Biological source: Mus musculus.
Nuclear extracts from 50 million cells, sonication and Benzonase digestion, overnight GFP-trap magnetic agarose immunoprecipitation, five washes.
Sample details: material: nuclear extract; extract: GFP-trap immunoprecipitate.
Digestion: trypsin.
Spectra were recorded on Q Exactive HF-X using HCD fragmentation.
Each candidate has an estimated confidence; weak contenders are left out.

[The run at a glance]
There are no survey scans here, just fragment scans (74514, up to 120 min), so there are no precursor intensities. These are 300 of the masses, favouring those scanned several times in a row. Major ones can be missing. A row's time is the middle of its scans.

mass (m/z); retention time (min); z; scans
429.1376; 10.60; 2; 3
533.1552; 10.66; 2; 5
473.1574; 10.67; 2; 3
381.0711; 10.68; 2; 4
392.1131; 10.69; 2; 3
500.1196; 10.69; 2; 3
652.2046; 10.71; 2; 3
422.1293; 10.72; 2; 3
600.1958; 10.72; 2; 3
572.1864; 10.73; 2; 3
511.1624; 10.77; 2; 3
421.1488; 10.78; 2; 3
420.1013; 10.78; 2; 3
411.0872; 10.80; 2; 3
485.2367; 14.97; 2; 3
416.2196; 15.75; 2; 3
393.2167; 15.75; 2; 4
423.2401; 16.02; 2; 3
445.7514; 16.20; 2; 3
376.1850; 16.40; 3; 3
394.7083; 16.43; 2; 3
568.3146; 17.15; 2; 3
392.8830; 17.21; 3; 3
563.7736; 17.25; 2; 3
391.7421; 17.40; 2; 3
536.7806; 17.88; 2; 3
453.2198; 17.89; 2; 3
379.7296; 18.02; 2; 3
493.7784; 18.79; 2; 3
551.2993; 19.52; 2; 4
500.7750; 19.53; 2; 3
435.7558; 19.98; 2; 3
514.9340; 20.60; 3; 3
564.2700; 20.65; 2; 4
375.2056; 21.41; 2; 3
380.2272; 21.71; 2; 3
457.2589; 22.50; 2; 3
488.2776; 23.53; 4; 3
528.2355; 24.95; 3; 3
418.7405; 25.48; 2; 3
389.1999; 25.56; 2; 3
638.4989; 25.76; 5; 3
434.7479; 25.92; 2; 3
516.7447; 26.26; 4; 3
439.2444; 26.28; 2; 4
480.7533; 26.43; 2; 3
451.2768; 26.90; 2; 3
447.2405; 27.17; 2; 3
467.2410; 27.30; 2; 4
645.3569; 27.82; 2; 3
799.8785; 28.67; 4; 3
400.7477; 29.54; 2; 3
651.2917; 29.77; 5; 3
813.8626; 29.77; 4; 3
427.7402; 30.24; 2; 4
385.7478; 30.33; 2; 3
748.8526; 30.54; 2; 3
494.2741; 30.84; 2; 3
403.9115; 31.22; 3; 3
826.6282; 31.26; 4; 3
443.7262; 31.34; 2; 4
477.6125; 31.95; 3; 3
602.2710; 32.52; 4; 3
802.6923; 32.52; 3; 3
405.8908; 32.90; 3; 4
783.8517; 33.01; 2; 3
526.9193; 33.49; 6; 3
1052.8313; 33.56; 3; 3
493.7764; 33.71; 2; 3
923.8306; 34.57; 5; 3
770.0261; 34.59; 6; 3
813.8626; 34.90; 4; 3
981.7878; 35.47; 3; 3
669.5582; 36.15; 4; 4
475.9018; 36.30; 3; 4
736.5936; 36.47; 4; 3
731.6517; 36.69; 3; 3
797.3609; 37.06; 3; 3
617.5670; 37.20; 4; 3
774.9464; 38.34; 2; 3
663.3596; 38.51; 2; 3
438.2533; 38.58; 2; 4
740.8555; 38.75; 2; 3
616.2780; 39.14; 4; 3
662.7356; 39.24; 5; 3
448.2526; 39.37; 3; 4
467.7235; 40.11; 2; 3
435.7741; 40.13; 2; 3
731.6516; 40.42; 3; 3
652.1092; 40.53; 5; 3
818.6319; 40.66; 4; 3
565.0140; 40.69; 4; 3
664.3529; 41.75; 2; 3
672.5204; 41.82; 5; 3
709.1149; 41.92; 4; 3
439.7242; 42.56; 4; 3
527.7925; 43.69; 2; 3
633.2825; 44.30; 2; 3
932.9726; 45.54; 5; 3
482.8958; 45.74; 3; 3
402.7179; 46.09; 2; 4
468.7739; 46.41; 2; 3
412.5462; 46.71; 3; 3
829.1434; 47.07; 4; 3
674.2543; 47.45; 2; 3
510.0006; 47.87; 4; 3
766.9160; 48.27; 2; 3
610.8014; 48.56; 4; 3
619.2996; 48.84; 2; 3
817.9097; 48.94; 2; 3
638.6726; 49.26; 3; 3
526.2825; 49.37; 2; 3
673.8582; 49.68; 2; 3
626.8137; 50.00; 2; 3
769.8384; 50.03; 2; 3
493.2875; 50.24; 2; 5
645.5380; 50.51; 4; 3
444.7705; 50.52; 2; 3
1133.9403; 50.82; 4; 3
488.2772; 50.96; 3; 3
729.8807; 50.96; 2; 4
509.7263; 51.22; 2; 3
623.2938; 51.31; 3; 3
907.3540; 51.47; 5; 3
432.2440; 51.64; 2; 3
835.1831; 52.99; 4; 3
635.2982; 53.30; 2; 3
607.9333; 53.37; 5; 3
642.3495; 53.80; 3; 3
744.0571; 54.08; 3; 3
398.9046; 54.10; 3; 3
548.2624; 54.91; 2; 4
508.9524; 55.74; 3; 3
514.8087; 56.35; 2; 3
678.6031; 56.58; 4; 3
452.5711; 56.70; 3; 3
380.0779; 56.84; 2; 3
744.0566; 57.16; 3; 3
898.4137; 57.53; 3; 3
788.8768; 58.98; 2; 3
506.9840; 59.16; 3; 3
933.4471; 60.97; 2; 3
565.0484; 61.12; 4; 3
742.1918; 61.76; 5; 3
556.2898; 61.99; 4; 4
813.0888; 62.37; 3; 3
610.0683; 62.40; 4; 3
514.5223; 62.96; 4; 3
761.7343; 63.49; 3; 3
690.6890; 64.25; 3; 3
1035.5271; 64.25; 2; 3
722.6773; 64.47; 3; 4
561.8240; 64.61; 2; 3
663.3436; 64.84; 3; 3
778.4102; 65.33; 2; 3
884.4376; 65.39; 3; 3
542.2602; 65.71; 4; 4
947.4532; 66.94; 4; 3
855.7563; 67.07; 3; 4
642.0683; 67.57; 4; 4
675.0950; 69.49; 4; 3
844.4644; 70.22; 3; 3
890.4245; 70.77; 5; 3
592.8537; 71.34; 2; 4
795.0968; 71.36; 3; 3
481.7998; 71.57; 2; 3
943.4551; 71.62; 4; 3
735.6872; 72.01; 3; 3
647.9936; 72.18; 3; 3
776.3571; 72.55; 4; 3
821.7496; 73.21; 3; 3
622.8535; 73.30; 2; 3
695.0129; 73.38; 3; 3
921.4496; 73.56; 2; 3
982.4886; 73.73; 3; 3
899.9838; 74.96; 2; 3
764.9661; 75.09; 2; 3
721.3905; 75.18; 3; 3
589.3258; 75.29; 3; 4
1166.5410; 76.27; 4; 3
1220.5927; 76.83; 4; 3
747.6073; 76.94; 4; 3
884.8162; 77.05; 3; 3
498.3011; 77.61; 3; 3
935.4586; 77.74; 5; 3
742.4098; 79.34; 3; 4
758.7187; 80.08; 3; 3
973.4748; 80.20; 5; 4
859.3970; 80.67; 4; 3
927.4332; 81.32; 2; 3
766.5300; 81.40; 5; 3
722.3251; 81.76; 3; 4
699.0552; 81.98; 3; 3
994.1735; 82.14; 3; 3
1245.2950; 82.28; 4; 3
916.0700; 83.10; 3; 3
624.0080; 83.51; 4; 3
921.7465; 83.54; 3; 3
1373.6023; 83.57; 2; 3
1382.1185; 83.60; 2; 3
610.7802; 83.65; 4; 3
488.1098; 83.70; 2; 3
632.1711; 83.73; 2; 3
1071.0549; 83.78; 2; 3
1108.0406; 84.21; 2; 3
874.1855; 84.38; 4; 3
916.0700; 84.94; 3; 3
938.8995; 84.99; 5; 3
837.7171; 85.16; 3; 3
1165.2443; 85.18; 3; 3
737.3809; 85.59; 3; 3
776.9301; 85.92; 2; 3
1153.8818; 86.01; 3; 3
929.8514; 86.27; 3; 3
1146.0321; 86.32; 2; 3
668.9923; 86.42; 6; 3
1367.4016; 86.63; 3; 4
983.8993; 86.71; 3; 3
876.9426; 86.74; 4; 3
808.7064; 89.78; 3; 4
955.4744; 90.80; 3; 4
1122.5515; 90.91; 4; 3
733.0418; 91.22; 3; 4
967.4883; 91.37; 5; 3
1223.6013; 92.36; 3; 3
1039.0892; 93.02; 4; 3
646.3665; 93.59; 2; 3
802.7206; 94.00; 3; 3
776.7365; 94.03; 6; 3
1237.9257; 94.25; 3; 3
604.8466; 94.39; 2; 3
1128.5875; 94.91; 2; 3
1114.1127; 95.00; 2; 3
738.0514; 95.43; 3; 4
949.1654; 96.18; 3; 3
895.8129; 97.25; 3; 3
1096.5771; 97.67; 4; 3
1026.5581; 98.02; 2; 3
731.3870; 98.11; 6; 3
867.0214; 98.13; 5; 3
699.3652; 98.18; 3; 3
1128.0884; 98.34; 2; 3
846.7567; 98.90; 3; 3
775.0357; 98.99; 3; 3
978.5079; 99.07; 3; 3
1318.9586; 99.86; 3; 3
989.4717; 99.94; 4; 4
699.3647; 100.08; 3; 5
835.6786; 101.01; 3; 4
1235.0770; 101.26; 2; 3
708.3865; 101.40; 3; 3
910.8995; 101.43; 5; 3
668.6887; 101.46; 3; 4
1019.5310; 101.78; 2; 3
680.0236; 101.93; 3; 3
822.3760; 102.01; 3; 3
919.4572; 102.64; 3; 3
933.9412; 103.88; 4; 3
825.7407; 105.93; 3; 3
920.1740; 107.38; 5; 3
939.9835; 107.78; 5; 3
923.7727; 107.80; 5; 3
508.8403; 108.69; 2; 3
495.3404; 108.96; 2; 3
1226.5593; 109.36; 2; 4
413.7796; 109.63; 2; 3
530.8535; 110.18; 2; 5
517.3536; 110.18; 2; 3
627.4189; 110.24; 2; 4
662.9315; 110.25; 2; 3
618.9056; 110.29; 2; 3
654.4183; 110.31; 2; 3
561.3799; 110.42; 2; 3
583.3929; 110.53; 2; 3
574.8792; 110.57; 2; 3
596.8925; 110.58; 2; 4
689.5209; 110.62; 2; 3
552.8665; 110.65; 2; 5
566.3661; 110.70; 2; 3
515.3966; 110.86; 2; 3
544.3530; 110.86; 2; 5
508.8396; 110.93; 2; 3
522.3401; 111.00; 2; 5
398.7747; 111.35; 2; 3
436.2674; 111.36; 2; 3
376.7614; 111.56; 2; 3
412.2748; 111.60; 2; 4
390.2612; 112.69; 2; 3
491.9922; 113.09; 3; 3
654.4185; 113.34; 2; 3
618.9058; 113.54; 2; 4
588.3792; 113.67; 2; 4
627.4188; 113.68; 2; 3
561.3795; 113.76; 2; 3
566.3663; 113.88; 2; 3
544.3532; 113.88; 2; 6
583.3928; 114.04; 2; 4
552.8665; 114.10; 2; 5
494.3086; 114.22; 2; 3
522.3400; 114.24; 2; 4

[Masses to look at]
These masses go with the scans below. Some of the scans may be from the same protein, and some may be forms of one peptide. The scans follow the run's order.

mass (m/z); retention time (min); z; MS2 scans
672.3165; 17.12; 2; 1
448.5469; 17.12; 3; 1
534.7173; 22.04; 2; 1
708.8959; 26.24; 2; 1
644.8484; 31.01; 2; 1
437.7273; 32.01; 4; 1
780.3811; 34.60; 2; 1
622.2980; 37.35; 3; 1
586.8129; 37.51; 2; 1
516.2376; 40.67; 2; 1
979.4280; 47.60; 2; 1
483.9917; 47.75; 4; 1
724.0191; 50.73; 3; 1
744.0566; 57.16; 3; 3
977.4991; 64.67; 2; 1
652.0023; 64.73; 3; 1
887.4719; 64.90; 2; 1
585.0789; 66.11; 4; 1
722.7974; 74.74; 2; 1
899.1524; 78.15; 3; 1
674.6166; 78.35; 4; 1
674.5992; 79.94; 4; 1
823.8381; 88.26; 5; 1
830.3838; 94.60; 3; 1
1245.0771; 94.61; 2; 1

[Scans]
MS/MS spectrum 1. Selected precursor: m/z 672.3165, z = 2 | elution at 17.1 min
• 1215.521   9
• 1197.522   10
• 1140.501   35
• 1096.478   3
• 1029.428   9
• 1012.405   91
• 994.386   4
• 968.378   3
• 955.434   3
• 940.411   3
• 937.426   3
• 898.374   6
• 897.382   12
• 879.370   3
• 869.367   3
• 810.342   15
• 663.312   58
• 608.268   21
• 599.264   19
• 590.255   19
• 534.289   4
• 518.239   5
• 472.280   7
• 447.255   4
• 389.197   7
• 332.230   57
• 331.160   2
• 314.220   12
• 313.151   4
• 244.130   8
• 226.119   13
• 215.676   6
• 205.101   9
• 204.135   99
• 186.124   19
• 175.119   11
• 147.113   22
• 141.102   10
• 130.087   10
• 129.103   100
Match: TMREEYSDKGK
Assignment confidence: 0.99
Source protein: Cyclin-dependent kinase 11B (Cdk11b, P24788)
Fragment ions: y1-H2O (129.103) | y1-NH3 (130.087) | y1 (147.113) | y2-H2O (186.124) | y2 (204.135) | a2 (205.101) | DK internal (244.130) | SDK-H2O internal (313.151) | y3-H2O (314.220) | SDK internal (331.160) | y3 (332.230) | b3 (389.197) | y4 (447.255) | b4 (518.239) | y5 (534.289) | b10-H2O++ (590.255) | b10++ (599.264) | parent-H2O++ (663.312) | b6 (810.342) | b7-H2O (879.370) | b7 (897.382) | y8-H2O (937.426) | y8 (955.434) | b8-H2O (994.386) | b8 (1012.405) | b9 (1140.501) | b10 (1197.522)

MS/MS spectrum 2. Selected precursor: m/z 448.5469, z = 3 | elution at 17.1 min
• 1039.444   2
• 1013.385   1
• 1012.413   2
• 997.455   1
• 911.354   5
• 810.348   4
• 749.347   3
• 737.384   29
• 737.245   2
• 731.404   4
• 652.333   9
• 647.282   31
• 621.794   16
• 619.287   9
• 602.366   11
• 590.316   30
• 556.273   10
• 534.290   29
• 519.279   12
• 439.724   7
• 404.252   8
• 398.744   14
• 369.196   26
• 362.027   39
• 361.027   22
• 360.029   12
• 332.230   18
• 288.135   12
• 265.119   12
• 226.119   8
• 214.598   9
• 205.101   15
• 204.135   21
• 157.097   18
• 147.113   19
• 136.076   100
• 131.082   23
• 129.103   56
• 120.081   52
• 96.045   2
The same neutral mass as scan 1, in a different charge state and at about the same time. The peaks in common include scan 1's b6, b8, y1, y2, y3 and y5.
Match: TMREEYSDKGK
Assignment confidence: 0.99
Source protein: Cyclin-dependent kinase 11B (Cdk11b, P24788)
Fragment ions: y1-H2O (129.103) | imm Y (136.076) | y1 (147.113) | y2 (204.135) | a2 (205.101) | y3 (332.230) | y5 (534.290) | y9++ (556.273) | a5 (619.287) | y10++ (621.794) | b5 (647.282) | b6 (810.348) | b8 (1012.413)

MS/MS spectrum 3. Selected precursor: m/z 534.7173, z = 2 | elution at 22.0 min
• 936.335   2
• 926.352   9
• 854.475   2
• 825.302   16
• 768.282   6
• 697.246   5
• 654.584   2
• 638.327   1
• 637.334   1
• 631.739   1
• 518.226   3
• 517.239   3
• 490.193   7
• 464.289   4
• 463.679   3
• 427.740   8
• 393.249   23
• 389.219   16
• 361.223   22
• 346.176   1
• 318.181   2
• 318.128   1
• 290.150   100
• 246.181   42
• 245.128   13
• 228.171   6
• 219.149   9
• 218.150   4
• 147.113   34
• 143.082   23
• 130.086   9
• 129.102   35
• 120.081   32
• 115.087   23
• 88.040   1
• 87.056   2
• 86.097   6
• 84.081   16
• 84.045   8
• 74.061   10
Match: AATGACM(+15.99)T(-18.01)CNK
Assignment confidence: 0.85
Competing matches: other, probability 0.15
Source protein: Protein AF-10 (Mllt10, O54826)
Fragment ions: imm T (74.061) | imm K-NH3 (84.081) | imm N (87.056) | a2 (115.087) | y1-H2O (129.102) | y1-NH3 (130.086) | b2 (143.082) | y1 (147.113) | y9++ (463.679) | y10-H2O++ (490.193) | y6 (697.246) | y7 (768.282) | y8 (825.302) | y9 (926.352)

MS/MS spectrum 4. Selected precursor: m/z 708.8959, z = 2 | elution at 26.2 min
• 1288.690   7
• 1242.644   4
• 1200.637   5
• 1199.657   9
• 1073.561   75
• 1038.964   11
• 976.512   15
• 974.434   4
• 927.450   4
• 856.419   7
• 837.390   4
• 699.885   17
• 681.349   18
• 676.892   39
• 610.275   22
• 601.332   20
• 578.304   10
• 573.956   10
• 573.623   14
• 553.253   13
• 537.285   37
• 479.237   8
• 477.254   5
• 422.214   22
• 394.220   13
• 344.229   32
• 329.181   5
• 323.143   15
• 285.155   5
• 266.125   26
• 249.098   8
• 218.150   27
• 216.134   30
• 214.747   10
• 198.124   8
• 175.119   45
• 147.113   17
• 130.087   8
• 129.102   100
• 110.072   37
Match: KSKPPNVTAFEAK
Assignment confidence: 0.99
Source protein: Sal-like protein 1 (Sall1, Q9ER74)
Fragment ions: y1-H2O (129.102) | y1-NH3 (130.087) | y1 (147.113) | b2-H2O (198.124) | b2 (216.134) | y2 (218.150) | y3-H2O (329.181) | b3 (344.229) | y10++ (537.285) | y11++ (601.332) | parent-H2O++ (699.885) | y9 (976.512) | y10 (1073.561) | y12 (1288.690)

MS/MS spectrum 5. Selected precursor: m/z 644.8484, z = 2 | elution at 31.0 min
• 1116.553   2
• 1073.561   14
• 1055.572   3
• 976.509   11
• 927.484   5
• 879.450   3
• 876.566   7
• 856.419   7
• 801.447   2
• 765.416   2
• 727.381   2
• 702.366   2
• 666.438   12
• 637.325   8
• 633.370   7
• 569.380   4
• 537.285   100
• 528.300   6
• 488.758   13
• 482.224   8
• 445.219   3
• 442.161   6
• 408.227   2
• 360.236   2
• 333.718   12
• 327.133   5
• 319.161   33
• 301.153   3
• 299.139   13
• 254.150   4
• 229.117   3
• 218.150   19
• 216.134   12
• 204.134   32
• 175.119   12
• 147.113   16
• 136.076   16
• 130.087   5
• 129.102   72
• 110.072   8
Relative to scan 4, this peptide measures about 128.10 Da lighter. Recurring here: scan 4's y1, y2, y9, y10 and y10++. Moved by the same mass: scan 4's b3 to 216.134 (b2 here).
Match: SKPPNVTAFEAK
Assignment confidence: 0.99
Source protein: Sal-like protein 1 (Sall1, Q9ER74)
Fragment ions: y1-H2O (129.102) | y1-NH3 (130.087) | y1 (147.113) | b2 (216.134) | y2 (218.150) | PPNV internal (408.227) | y9++ (488.758) | y10++ (537.285) | y7 (765.416) | y8 (879.450) | y9 (976.509) | y10 (1073.561)

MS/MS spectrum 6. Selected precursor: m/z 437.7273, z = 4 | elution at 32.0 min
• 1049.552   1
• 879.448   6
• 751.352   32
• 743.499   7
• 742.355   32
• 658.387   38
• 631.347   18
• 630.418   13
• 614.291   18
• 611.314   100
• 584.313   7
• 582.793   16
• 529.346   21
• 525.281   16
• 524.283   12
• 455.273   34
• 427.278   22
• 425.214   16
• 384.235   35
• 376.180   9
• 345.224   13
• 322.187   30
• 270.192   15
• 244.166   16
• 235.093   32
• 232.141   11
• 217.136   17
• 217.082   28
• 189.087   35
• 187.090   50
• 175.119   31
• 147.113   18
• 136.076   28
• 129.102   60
Match: RINAEDGLKHEYFR
Assignment confidence: 0.99
Source protein: Cyclin-dependent kinase 11B (Cdk11b, P24788)
Fragment ions: imm Y (136.076) | y1 (175.119) | b2 (270.192) | y2 (322.187) | y5++ (376.180) | b3 (384.235) | a4 (427.278) | b4 (455.273) | y8++ (525.281) | y9++ (582.793) | b5 (584.313) | y4 (614.291) | y5 (751.352) | y6 (879.448) | y8 (1049.552)

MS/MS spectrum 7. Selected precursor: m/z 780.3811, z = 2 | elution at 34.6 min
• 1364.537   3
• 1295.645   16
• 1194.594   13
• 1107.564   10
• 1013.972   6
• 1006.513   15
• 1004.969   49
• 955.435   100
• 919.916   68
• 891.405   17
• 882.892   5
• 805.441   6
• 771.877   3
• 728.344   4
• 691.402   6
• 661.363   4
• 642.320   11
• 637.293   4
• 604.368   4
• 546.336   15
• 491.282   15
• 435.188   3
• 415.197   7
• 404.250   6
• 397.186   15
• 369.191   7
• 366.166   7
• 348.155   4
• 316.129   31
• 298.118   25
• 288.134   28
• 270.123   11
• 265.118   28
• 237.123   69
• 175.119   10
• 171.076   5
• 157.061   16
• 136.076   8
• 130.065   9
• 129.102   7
Match: TYTSTSNNSISGSLK
Assignment confidence: 0.99
Source protein: Protein AF-10 (Mllt10, O54826)
Fragment ions: y1-H2O (129.102) | imm Y (136.076) | a2 (237.123) | b2 (265.118) | b3-H2O (348.155) | b3 (366.166) | y4 (404.250) | b4-H2O (435.188) | y5 (491.282) | y6 (604.368) | y7 (691.402) | y8 (805.441) | y10 (1006.513) | y11 (1107.564) | y12 (1194.594) | y13 (1295.645)

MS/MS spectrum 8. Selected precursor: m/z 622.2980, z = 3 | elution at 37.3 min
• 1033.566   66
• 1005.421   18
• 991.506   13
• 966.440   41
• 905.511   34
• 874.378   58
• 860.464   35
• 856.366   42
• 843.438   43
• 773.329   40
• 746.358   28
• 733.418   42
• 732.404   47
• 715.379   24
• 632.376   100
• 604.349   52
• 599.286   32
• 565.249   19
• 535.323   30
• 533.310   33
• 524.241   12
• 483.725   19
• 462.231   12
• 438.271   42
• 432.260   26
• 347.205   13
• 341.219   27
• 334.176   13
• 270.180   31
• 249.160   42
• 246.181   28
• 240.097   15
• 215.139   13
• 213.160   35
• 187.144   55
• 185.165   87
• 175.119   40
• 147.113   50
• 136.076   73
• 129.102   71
Match: KQEEEETMQQATWVK
Assignment confidence: 0.99
Source protein: Bromodomain PHD finger transcription factor (Bptf, A2A654)
Fragment ions: y1-H2O (129.102) | y1 (147.113) | y2 (246.181) | y3 (432.260) | y4 (533.310) | y5 (604.349) | y6-NH3 (715.379) | y6 (732.404) | b6 (773.329) | y7-NH3 (843.438) | b7-H2O (856.366) | y7 (860.464) | b7 (874.378) | y8 (991.506) | b8 (1005.421)
Further peaks fit a co-eluting peptide: LYGYFHDATR [z=2] - y1 (175.119) | b3 (334.176) | y3 (347.205) | y4 (462.231) | y5 (599.286) | y6 (746.358) | y8 (966.440)

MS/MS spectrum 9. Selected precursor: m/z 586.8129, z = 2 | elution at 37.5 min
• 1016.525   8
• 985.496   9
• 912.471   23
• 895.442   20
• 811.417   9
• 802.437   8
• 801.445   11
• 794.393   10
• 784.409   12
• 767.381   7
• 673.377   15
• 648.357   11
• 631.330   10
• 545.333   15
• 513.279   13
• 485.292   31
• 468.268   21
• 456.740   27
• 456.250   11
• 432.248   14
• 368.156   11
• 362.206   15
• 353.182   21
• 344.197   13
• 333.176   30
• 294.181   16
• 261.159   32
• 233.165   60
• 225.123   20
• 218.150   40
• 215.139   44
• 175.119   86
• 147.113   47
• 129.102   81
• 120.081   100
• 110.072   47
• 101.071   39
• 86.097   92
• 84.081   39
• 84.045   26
Match: FLTYYPGRR
Assignment confidence: 0.99
Source protein: Cyclin-dependent kinase 11B (Cdk11b, P24788)
Fragment ions: imm L/I (86.097) | imm F (120.081) | y1 (175.119) | LT internal (215.139) | a2 (233.165) | b2 (261.159) | b3-H2O (344.197) | b3 (362.206) | y7++ (456.740) | y4-NH3 (468.268) | y4 (485.292) | y8++ (513.279) | y5-NH3 (631.330) | y5 (648.357) | b6-H2O (767.381) | y6-NH3 (794.393) | y6 (811.417) | y7-NH3 (895.442) | y7 (912.471)

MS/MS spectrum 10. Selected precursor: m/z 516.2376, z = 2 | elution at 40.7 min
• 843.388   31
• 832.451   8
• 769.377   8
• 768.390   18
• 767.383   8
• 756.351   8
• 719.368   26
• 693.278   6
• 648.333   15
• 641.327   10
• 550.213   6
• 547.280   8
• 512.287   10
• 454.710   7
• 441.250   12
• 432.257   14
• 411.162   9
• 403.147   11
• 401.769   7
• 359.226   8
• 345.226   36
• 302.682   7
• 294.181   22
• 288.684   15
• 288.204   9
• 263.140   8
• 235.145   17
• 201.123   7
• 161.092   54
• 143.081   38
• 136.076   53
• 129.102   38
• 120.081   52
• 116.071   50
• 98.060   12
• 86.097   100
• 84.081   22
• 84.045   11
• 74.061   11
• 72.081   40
Match: STSDEAFFK
Assignment confidence: 0.99
Source protein: Sal-like protein 1 (Sall1, Q9ER74)
Fragment ions: imm T (74.061) | imm E-H2O (84.045) | imm K-NH3 (84.081) | imm F (120.081) | y1-H2O (129.102) | a2 (161.092) | y2 (294.181) | SDEA internal (403.147) | y3 (441.250) | y4 (512.287) | y5 (641.327) | y6 (756.351) | y7 (843.388)
Further peaks fit a co-eluting peptide: HGKAPILIATDVASR [z=3] - y4 (432.257) | y5 (547.280) | y6 (648.333) | y7 (719.368) | y8 (832.451)

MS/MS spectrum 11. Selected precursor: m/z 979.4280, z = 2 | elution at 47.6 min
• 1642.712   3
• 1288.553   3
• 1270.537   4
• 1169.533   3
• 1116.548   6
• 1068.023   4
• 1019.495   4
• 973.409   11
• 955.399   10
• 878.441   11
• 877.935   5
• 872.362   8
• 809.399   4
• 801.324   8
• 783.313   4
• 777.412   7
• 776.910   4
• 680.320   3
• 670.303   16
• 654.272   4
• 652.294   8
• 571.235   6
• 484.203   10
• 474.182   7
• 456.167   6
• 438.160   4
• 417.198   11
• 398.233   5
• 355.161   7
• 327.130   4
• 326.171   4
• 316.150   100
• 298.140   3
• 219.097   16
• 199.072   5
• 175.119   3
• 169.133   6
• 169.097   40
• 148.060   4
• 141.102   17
Match: EAGSEPVPEQESTEATPAE
Assignment confidence: 0.40
Competing matches: other, probability 0.60
Fragment ions: PA-CO internal (141.102) | y1 (148.060) | PA internal (169.097) | y2 (219.097) | y3-H2O (298.140) | y3 (316.150) | EPV internal (326.171) | b4-H2O (327.130) | PEQ internal (355.161) | y4 (417.198) | b5 (474.182) | PEQE internal (484.203) | b6 (571.235) | b7-H2O (652.294) | b7 (670.303) | PVPEQE internal (680.320) | y12-H2O (1270.537) | y12 (1288.553) | b16 (1642.712)

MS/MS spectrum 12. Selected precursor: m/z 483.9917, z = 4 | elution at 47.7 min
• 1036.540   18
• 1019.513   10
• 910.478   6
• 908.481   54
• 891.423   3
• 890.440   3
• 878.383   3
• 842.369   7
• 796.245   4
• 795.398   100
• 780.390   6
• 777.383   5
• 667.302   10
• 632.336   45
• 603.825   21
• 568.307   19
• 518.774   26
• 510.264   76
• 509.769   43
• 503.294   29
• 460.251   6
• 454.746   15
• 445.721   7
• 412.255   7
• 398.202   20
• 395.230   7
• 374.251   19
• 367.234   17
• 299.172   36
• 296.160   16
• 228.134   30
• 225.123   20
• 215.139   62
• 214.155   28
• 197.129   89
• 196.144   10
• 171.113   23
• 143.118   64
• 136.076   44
Match: no confident match
Some peaks fit a peptide that may have been co-isolated: ELAVQIYEEARK [z=3] - y3 (374.251) | y4 (503.294) | y5 (632.336) | y6 (795.398) | y7 (908.481) | y8 (1036.540)

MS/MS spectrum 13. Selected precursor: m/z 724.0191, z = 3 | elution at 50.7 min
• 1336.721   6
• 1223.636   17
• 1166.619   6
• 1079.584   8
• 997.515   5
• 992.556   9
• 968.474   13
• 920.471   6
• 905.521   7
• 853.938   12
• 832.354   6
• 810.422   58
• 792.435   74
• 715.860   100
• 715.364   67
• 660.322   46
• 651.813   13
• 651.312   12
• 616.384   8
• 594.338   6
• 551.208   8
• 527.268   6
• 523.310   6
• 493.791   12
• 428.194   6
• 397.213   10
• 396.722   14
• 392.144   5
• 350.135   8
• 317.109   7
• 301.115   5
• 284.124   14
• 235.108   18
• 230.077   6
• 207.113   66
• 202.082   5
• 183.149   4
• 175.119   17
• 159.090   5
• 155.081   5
Match: SFDNSPGELGSSSLPTAGYKR
Assignment confidence: 0.99
Source protein: Protein AF-10 (Mllt10, O54826)
Fragment ions: PG internal (155.081) | y1 (175.119) | NS internal (202.082) | a2 (207.113) | DN internal (230.077) | b2 (235.108) | PGE internal (284.124) | DNS internal (317.109) | b3 (350.135) | y7++ (396.722) | b5 (551.208) | y5 (594.338) | y7 (792.435) | y16++ (810.422) | y17++ (853.938) | y8 (905.521) | y19++ (968.474) | y9 (992.556) | y10 (1079.584) | y11 (1166.619) | y12 (1223.636) | y13 (1336.721)

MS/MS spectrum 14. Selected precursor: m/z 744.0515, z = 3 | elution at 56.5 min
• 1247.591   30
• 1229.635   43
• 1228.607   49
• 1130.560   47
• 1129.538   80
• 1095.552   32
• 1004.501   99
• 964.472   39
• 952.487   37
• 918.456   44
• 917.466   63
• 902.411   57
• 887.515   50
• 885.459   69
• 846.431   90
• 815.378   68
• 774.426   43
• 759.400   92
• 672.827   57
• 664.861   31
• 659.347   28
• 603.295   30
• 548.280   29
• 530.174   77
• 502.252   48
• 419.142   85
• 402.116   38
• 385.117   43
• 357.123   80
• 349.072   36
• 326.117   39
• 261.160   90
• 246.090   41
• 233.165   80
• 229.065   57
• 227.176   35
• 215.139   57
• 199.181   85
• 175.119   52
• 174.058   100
Match: EGGGRNIISAASLSASPTELGSR
Assignment confidence: 0.60
Competing matches: other, probability 0.40
Source protein: Protein PRRC2B (Prrc2b, Q7TPM1), if the peptide is right
Fragment ions: y1 (175.119) | b12-H2O++ (548.280) | y7 (759.400) | y8 (846.431) | y9 (917.466) | y10 (1004.501) | b12-H2O (1095.552)
Further peaks fit a co-eluting peptide: IFVGGLSPDTPEEK [z=2] - b2 (261.160) | y4 (502.252) | y5 (603.295) | y7 (815.378) | y8 (902.411) | y11 (1129.538) | y12 (1228.607)

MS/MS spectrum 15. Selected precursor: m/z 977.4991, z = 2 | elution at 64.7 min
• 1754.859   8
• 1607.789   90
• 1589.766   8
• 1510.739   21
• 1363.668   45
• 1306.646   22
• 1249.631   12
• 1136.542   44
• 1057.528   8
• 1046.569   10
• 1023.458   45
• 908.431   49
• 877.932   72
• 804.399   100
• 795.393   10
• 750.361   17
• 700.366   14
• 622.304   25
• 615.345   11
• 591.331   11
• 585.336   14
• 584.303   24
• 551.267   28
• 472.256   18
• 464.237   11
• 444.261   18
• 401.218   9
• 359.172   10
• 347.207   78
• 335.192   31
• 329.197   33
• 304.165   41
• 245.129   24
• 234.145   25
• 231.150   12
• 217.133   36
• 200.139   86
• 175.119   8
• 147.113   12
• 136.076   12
Match: AKFPFGGLLDSAQASETSK
Assignment confidence: 0.99
Source protein: Sal-like protein 1 (Sall1, Q9ER74)
Fragment ions: y1 (147.113) | b2 (200.139) | FP-CO internal (217.133) | y2 (234.145) | FP internal (245.129) | b3-H2O (329.197) | y3 (335.192) | b3 (347.207) | PFGG internal (359.172) | b4 (444.261) | y4 (464.237) | PFGGL internal (472.256) | y5 (551.267) | PFGGLL internal (585.336) | b5 (591.331) | y6 (622.304) | y7 (750.361) | y16-H2O++ (795.393) | y16++ (804.399) | y17++ (877.932) | y9 (908.431) | y10 (1023.458) | b10 (1046.569) | y11 (1136.542) | y12 (1249.631) | y13 (1306.646) | y14 (1363.668) | y15 (1510.739) | y16-H2O (1589.766) | y16 (1607.789) | y17 (1754.859)

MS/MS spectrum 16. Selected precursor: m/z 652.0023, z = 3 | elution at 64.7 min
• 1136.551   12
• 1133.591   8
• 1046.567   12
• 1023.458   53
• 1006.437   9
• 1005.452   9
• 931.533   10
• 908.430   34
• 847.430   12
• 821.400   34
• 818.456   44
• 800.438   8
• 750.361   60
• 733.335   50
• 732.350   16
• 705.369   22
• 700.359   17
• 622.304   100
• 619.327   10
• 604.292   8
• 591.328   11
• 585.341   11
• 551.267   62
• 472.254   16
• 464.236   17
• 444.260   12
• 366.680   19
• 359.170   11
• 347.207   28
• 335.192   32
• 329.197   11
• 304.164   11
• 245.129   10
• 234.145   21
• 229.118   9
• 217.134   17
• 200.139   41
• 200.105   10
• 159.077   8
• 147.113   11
The same neutral mass as scan 15, in a different charge state and at about the same time. Shared peaks include that scan's y3, y4, y5, y6, y7, y9, y10 and y11.
Match: AKFPFGGLLDSAQASETSK
Assignment confidence: 0.99
Source protein: Sal-like protein 1 (Sall1, Q9ER74)
Fragment ions: y1 (147.113) | SA internal (159.077) | AQ internal (200.105) | b2 (200.139) | FP-CO internal (217.134) | LD internal (229.118) | y2 (234.145) | FP internal (245.129) | b3-H2O (329.197) | y3 (335.192) | b3 (347.207) | PFGG internal (359.170) | y7-H2O++ (366.680) | b4 (444.260) | y4 (464.236) | PFGGL internal (472.254) | y5 (551.267) | PFGGLL internal (585.341) | b5 (591.328) | y6-H2O (604.292) | y6 (622.304) | b7 (705.369) | y7-H2O (732.350) | y7-NH3 (733.335) | y7 (750.361) | b8-H2O (800.438) | b8 (818.456) | y8 (821.400) | y9 (908.430) | b9 (931.533) | y10-H2O (1005.452) | y10-NH3 (1006.437) | y10 (1023.458) | b10 (1046.567) | b11 (1133.591) | y11 (1136.551)

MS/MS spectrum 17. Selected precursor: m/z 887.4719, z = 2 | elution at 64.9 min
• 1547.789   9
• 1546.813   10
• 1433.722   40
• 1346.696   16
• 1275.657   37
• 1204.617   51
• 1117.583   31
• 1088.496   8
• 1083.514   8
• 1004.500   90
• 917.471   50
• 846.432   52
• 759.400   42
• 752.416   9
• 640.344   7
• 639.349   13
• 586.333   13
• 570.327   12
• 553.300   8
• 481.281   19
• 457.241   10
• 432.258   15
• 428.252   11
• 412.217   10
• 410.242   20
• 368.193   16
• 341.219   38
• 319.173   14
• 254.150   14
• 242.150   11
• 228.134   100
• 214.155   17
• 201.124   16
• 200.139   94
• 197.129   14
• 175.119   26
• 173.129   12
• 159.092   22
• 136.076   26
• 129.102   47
Match: NIISAASLSASPTELGSR
Assignment confidence: 0.99
Source protein: Protein PRRC2B (Prrc2b, Q7TPM1)
Fragment ions: IS-CO internal (173.129) | y1 (175.119) | a2 (200.139) | IS internal (201.124) | b2 (228.134) | y3 (319.173) | b3 (341.219) | b4-H2O (410.242) | b4 (428.252) | y4 (432.258) | b5-H2O (481.281) | b6-NH3 (553.300) | b6 (570.327) | b7-H2O (639.349) | y7 (759.400) | y8 (846.432) | y9 (917.471) | y10 (1004.500) | y11 (1117.583) | y12 (1204.617) | y13 (1275.657) | y14 (1346.696) | y15 (1433.722) | y16 (1546.813)

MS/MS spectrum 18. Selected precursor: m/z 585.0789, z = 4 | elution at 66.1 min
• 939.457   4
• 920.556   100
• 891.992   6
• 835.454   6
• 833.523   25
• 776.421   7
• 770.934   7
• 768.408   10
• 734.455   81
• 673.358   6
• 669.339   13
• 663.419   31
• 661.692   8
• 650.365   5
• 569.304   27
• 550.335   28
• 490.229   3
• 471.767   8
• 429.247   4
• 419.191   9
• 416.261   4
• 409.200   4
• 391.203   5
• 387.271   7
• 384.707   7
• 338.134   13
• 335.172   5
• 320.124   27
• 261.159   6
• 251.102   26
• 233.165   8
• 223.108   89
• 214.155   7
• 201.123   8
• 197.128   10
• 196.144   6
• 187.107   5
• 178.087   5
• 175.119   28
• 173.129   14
Match: QLIAELENKNREILQEIQR
Assignment confidence: 0.90
Source protein: Dystrobrevin beta (Dtnb, O70585) (or a close relative)
Fragment ions: y1 (175.119) | a2 (214.155) | y3 (416.261) | y16+++ (661.692) | y5 (673.358) | y12++ (770.934) | b13++ (776.421) | y13++ (835.454) | y14++ (891.992)
Further peaks fit a co-eluting peptide: SYSVALYLVR [z=2] - b2 (251.102) | b3 (338.134) | y3 (387.271) | y4 (550.335) | y5 (663.419) | y6 (734.455) | y7 (833.523) | y8 (920.556)

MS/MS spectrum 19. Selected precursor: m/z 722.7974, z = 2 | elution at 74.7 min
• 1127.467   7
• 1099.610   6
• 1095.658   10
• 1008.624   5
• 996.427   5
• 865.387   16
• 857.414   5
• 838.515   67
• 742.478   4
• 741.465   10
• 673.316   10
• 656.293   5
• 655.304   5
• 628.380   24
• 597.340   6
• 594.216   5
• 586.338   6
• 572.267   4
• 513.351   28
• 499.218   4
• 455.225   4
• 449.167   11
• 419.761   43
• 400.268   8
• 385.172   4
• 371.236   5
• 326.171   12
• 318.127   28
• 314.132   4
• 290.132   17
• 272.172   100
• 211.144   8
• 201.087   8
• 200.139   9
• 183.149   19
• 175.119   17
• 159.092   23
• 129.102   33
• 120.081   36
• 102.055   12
Match: WMMMPSYMDPR
Assignment confidence: 0.99
Source protein: Protein PRRC2B (Prrc2b, Q7TPM1)
Fragment ions: imm W (159.092) | y1 (175.119) | y2 (272.172) | a2 (290.132) | b2 (318.127) | b3 (449.167) | y7 (865.387) | y8 (996.427) | y9 (1127.467)
Further peaks fit a co-eluting peptide: AEKENTPSEANLQEEEVRTLFVSGLPLDIKPR [z=5] - b2 (201.087) | y3 (400.268) | y4 (513.351) | b5 (572.267) | y5 (628.380) | b6 (673.316) | y6 (741.465) | y7 (838.515) | y9 (1008.624) | y10 (1095.658)

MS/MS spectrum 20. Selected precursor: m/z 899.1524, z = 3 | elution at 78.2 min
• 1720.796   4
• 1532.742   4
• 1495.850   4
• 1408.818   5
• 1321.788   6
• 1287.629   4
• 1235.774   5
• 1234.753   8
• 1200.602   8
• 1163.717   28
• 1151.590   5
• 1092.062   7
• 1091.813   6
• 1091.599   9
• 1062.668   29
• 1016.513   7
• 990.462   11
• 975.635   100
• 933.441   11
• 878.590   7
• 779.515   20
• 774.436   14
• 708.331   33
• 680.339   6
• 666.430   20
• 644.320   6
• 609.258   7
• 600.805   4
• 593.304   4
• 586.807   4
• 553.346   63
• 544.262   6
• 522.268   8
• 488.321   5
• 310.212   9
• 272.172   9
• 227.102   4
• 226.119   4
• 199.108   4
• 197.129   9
Match: DAPTSHVPQGPLSSSATSPVLLPALPR
Assignment confidence: 0.99
Source protein: Sal-like protein 1 (Sall1, Q9ER74)
Fragment ions: VP internal (197.129) | PT internal (199.108) | PQ internal (226.119) | y2 (272.172) | PVL internal (310.212) | y9++ (488.321) | PTSHV internal (522.268) | b11++ (544.262) | y5 (553.346) | b12++ (600.805) | b6 (609.258) | b13++ (644.320) | y6 (666.430) | a7 (680.339) | b7 (708.331) | y7 (779.515) | y8 (878.590) | b9 (933.441) | y9 (975.635) | b10 (990.462) | y10 (1062.668) | y11 (1163.717) | b12 (1200.602) | y12 (1234.753) | b13 (1287.629) | y13 (1321.788) | y14 (1408.818) | y15 (1495.850) | b16 (1532.742)

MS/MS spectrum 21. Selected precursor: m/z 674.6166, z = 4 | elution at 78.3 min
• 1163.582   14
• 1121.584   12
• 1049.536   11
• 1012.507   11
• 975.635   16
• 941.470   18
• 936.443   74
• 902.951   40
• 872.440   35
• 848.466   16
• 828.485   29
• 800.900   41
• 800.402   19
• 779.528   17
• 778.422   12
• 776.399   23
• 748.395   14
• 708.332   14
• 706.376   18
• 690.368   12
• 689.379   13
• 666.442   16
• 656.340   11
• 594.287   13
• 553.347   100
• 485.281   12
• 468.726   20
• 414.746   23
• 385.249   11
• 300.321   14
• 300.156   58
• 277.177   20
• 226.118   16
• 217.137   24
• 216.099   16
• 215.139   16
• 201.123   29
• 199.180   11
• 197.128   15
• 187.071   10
The same neutral mass as scan 20, at another charge and at about the same time. Recurring here: that scan's b7, y5 and y9.
Match: DAPTSHVPQGPLSSSATSPVLLPALPR
Assignment confidence: 0.90
Source protein: Sal-like protein 1 (Sall1, Q9ER74)
Fragment ions: b2 (187.071) | y5++ (277.177) | y5 (553.347) | b7 (708.332) | y9 (975.635)

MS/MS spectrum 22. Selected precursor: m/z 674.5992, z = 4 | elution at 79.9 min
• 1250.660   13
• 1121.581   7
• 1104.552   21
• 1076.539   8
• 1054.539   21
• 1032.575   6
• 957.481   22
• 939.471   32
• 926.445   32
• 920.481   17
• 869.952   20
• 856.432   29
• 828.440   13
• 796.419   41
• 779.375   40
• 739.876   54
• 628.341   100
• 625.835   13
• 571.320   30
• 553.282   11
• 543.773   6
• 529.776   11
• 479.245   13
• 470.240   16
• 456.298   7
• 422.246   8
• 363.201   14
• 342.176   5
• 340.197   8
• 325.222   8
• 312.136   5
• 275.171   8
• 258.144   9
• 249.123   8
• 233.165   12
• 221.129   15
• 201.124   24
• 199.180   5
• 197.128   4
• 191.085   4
Match: RLSVDGPMTFLGGNPVKFPEMFQK
Assignment confidence: 0.99
Source protein: Sal-like protein 1 (Sall1, Q9ER74)
Fragment ions: PV internal (197.128) | LS internal (201.124) | TF-CO internal (221.129) | TF internal (249.123) | y2-NH3 (258.144) | y2 (275.171) | PVK internal (325.222) | b3-NH3 (340.197) | LGGN internal (342.176) | b7++ (363.201) | b9-H2O++ (470.240) | b9++ (479.245) | b10-H2O++ (543.773) | y4 (553.282) | b5 (571.320) | y10++ (625.835) | b6 (628.341) | y13++ (739.876) | y6 (779.375) | y14++ (796.419) | a8 (828.440) | b8 (856.432) | y15++ (869.952) | y16++ (920.481) | y7 (926.445) | b9-H2O (939.471) | b9 (957.481) | y8 (1054.539) | b10 (1104.552) | y10 (1250.660)

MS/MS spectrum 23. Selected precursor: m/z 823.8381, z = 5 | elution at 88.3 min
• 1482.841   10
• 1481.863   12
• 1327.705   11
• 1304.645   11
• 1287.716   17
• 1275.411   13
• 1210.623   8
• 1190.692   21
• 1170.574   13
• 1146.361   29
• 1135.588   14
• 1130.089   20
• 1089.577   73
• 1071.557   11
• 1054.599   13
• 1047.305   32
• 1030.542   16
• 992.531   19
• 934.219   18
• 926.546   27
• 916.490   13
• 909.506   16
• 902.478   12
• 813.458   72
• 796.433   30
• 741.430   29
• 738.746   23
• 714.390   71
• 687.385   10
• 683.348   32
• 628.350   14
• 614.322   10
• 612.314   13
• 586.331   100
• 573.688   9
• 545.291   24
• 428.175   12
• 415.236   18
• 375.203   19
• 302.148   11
Match: SQTEQTQPLSLSLKPDPLAHLSMMPPPPALLLAEAAHGK
Assignment confidence: 0.60
Competing matches: other, probability 0.40
Source protein: Isoform 4 of Transcription factor 7-like 2 (Tcf7l2, Q924A0-4) (or a close relative), if the peptide is right
Fragment ions: b4-H2O (428.175) | y6 (612.314) | y7 (683.348) | y15++ (741.430) | y8 (796.433) | y12 (1190.692) | y15 (1481.863)
Further peaks fit a co-eluting peptide: NVPGFLPTNDLSQPTGFLAQPMK [z=3] - b6 (628.350) | y6 (687.385) | y9 (992.531) | y10 (1089.577)

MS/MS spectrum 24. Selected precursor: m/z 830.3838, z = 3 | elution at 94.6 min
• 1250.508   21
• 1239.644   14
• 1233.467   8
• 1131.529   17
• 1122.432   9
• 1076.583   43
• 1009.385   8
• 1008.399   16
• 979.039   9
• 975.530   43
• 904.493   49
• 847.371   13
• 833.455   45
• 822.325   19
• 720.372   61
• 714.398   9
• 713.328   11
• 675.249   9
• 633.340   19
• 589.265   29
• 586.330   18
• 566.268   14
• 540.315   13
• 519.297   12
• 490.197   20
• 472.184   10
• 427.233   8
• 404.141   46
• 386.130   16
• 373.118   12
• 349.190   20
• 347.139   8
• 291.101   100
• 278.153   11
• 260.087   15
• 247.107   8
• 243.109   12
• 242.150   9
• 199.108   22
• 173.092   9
Match: SGSGDPSSFWNQYTAALSNGLAMK
Assignment confidence: 0.99
Source protein: Sal-like protein 1 (Sall1, Q9ER74)
Fragment ions: TA internal (173.092) | GLA internal (242.150) | NQ internal (243.109) | SGD internal (260.087) | y2 (278.153) | y3 (349.190) | b5-H2O (386.130) | b5 (404.141) | y5 (519.297) | y6 (633.340) | y7 (720.372) | b9 (822.325) | y8 (833.455) | y9 (904.493) | y10 (975.530) | b10 (1008.399) | y11 (1076.583) | y12 (1239.644) | b12 (1250.508)

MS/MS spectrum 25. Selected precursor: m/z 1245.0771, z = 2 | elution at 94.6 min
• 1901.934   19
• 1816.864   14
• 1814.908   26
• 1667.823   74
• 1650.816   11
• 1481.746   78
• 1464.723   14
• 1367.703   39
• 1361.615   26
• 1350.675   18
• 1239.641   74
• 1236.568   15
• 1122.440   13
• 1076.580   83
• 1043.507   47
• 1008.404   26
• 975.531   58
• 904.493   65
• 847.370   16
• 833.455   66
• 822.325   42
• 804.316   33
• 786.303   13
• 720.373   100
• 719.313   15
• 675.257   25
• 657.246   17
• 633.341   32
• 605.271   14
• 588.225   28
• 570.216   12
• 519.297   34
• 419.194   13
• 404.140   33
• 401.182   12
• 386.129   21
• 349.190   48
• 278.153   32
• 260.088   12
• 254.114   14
The same neutral mass as scan 24, at another charge and at about the same time. Shared peaks include that scan's y5, y6, y7, y8, y9, y10, y11 and y12.
Match: SGSGDPSSFWNQYTAALSNGLAMK
Assignment confidence: 0.99
Source protein: Sal-like protein 1 (Sall1, Q9ER74)
Fragment ions: SGD internal (260.088) | y2 (278.153) | y3 (349.190) | b5-H2O (386.129) | b5 (404.140) | PSSF internal (419.194) | y5 (519.297) | b7-H2O (570.216) | b7 (588.225) | PSSFW internal (605.271) | y6 (633.341) | b8-H2O (657.246) | b8 (675.257) | PSSFWN internal (719.313) | y7 (720.373) | b9-H2O (804.316) | b9 (822.325) | y8 (833.455) | y9 (904.493) | y10 (975.531) | b10 (1008.404) | y19++ (1043.507) | y11 (1076.580) | b11 (1122.440) | parent-NH3++ (1236.568) | y12 (1239.641) | y13-NH3 (1350.675) | y13 (1367.703) | y14-NH3 (1464.723) | y14 (1481.746) | y15-NH3 (1650.816) | y15 (1667.823) | y16 (1814.908) | y17 (1901.934)

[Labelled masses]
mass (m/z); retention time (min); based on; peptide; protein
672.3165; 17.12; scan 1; TMREEYSDKGK; Cdk11b
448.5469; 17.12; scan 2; TMREEYSDKGK; Cdk11b
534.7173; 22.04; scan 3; AATGACM(+15.99)T(-18.01)CNK; Mllt10
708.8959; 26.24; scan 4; KSKPPNVTAFEAK; Sall1
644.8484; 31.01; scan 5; SKPPNVTAFEAK; Sall1
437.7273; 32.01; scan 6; RINAEDGLKHEYFR; Cdk11b
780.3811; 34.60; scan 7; TYTSTSNNSISGSLK; Mllt10
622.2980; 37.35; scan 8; KQEEEETMQQATWVK; Bptf
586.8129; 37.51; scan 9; FLTYYPGRR; Cdk11b
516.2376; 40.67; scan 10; STSDEAFFK; Sall1
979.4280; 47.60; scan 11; EAGSEPVPEQESTEATPAE (only a guess); -
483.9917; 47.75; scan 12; unlabelled; -
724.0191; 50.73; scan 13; SFDNSPGELGSSSLPTAGYKR; Mllt10
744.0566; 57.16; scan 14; EGGGRNIISAASLSASPTELGSR (uncertain); Prrc2b, if the peptide is right
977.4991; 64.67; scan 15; AKFPFGGLLDSAQASETSK; Sall1
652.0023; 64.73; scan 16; AKFPFGGLLDSAQASETSK; Sall1
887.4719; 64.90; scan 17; NIISAASLSASPTELGSR; Prrc2b
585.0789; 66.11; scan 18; QLIAELENKNREILQEIQR; Dtnb (or a close relative)
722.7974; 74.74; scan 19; WMMMPSYMDPR; Prrc2b
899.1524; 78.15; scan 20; DAPTSHVPQGPLSSSATSPVLLPALPR; Sall1
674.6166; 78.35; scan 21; DAPTSHVPQGPLSSSATSPVLLPALPR; Sall1
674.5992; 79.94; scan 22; RLSVDGPMTFLGGNPVKFPEMFQK; Sall1
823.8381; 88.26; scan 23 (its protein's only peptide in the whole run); SQTEQTQPLSLSLKPDPLAHLSMMPPPPALLLAEAAHGK (uncertain); Tcf7l2 (or a close relative), if the peptide is right (rests on one peptide)
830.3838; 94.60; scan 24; SGSGDPSSFWNQYTAALSNGLAMK; Sall1
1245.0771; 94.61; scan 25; SGSGDPSSFWNQYTAALSNGLAMK; Sall1

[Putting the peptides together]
- Scans 1, 2, 6 and 9: 3 peptides of Cyclin-dependent kinase 11B (Cdk11b, P24788). These scans cover residues 217-227 and 692-713 of its 784 residues.
- Scans 3, 7 and 13: 3 peptides of Protein AF-10 (Mllt10, O54826). These scans cover residues 149-159, 266-280 and 432-452 of its 1068 residues.
- Scans 4, 5, 10, 15, 16, 20, 21, 22, 24 and 25: 7 peptides of Sal-like protein 1 (Sall1, Q9ER74). These scans cover residues 428-449, 671-689, 1101-1127, 1195-1218 and 1224-1247 of its 1322 residues.
- Scans 17 and 19: 2 peptides of Protein PRRC2B (Prrc2b, Q7TPM1). These scans cover residues 216-233 and 691-701 of its 1486 residues. Scan 14 may belong here too.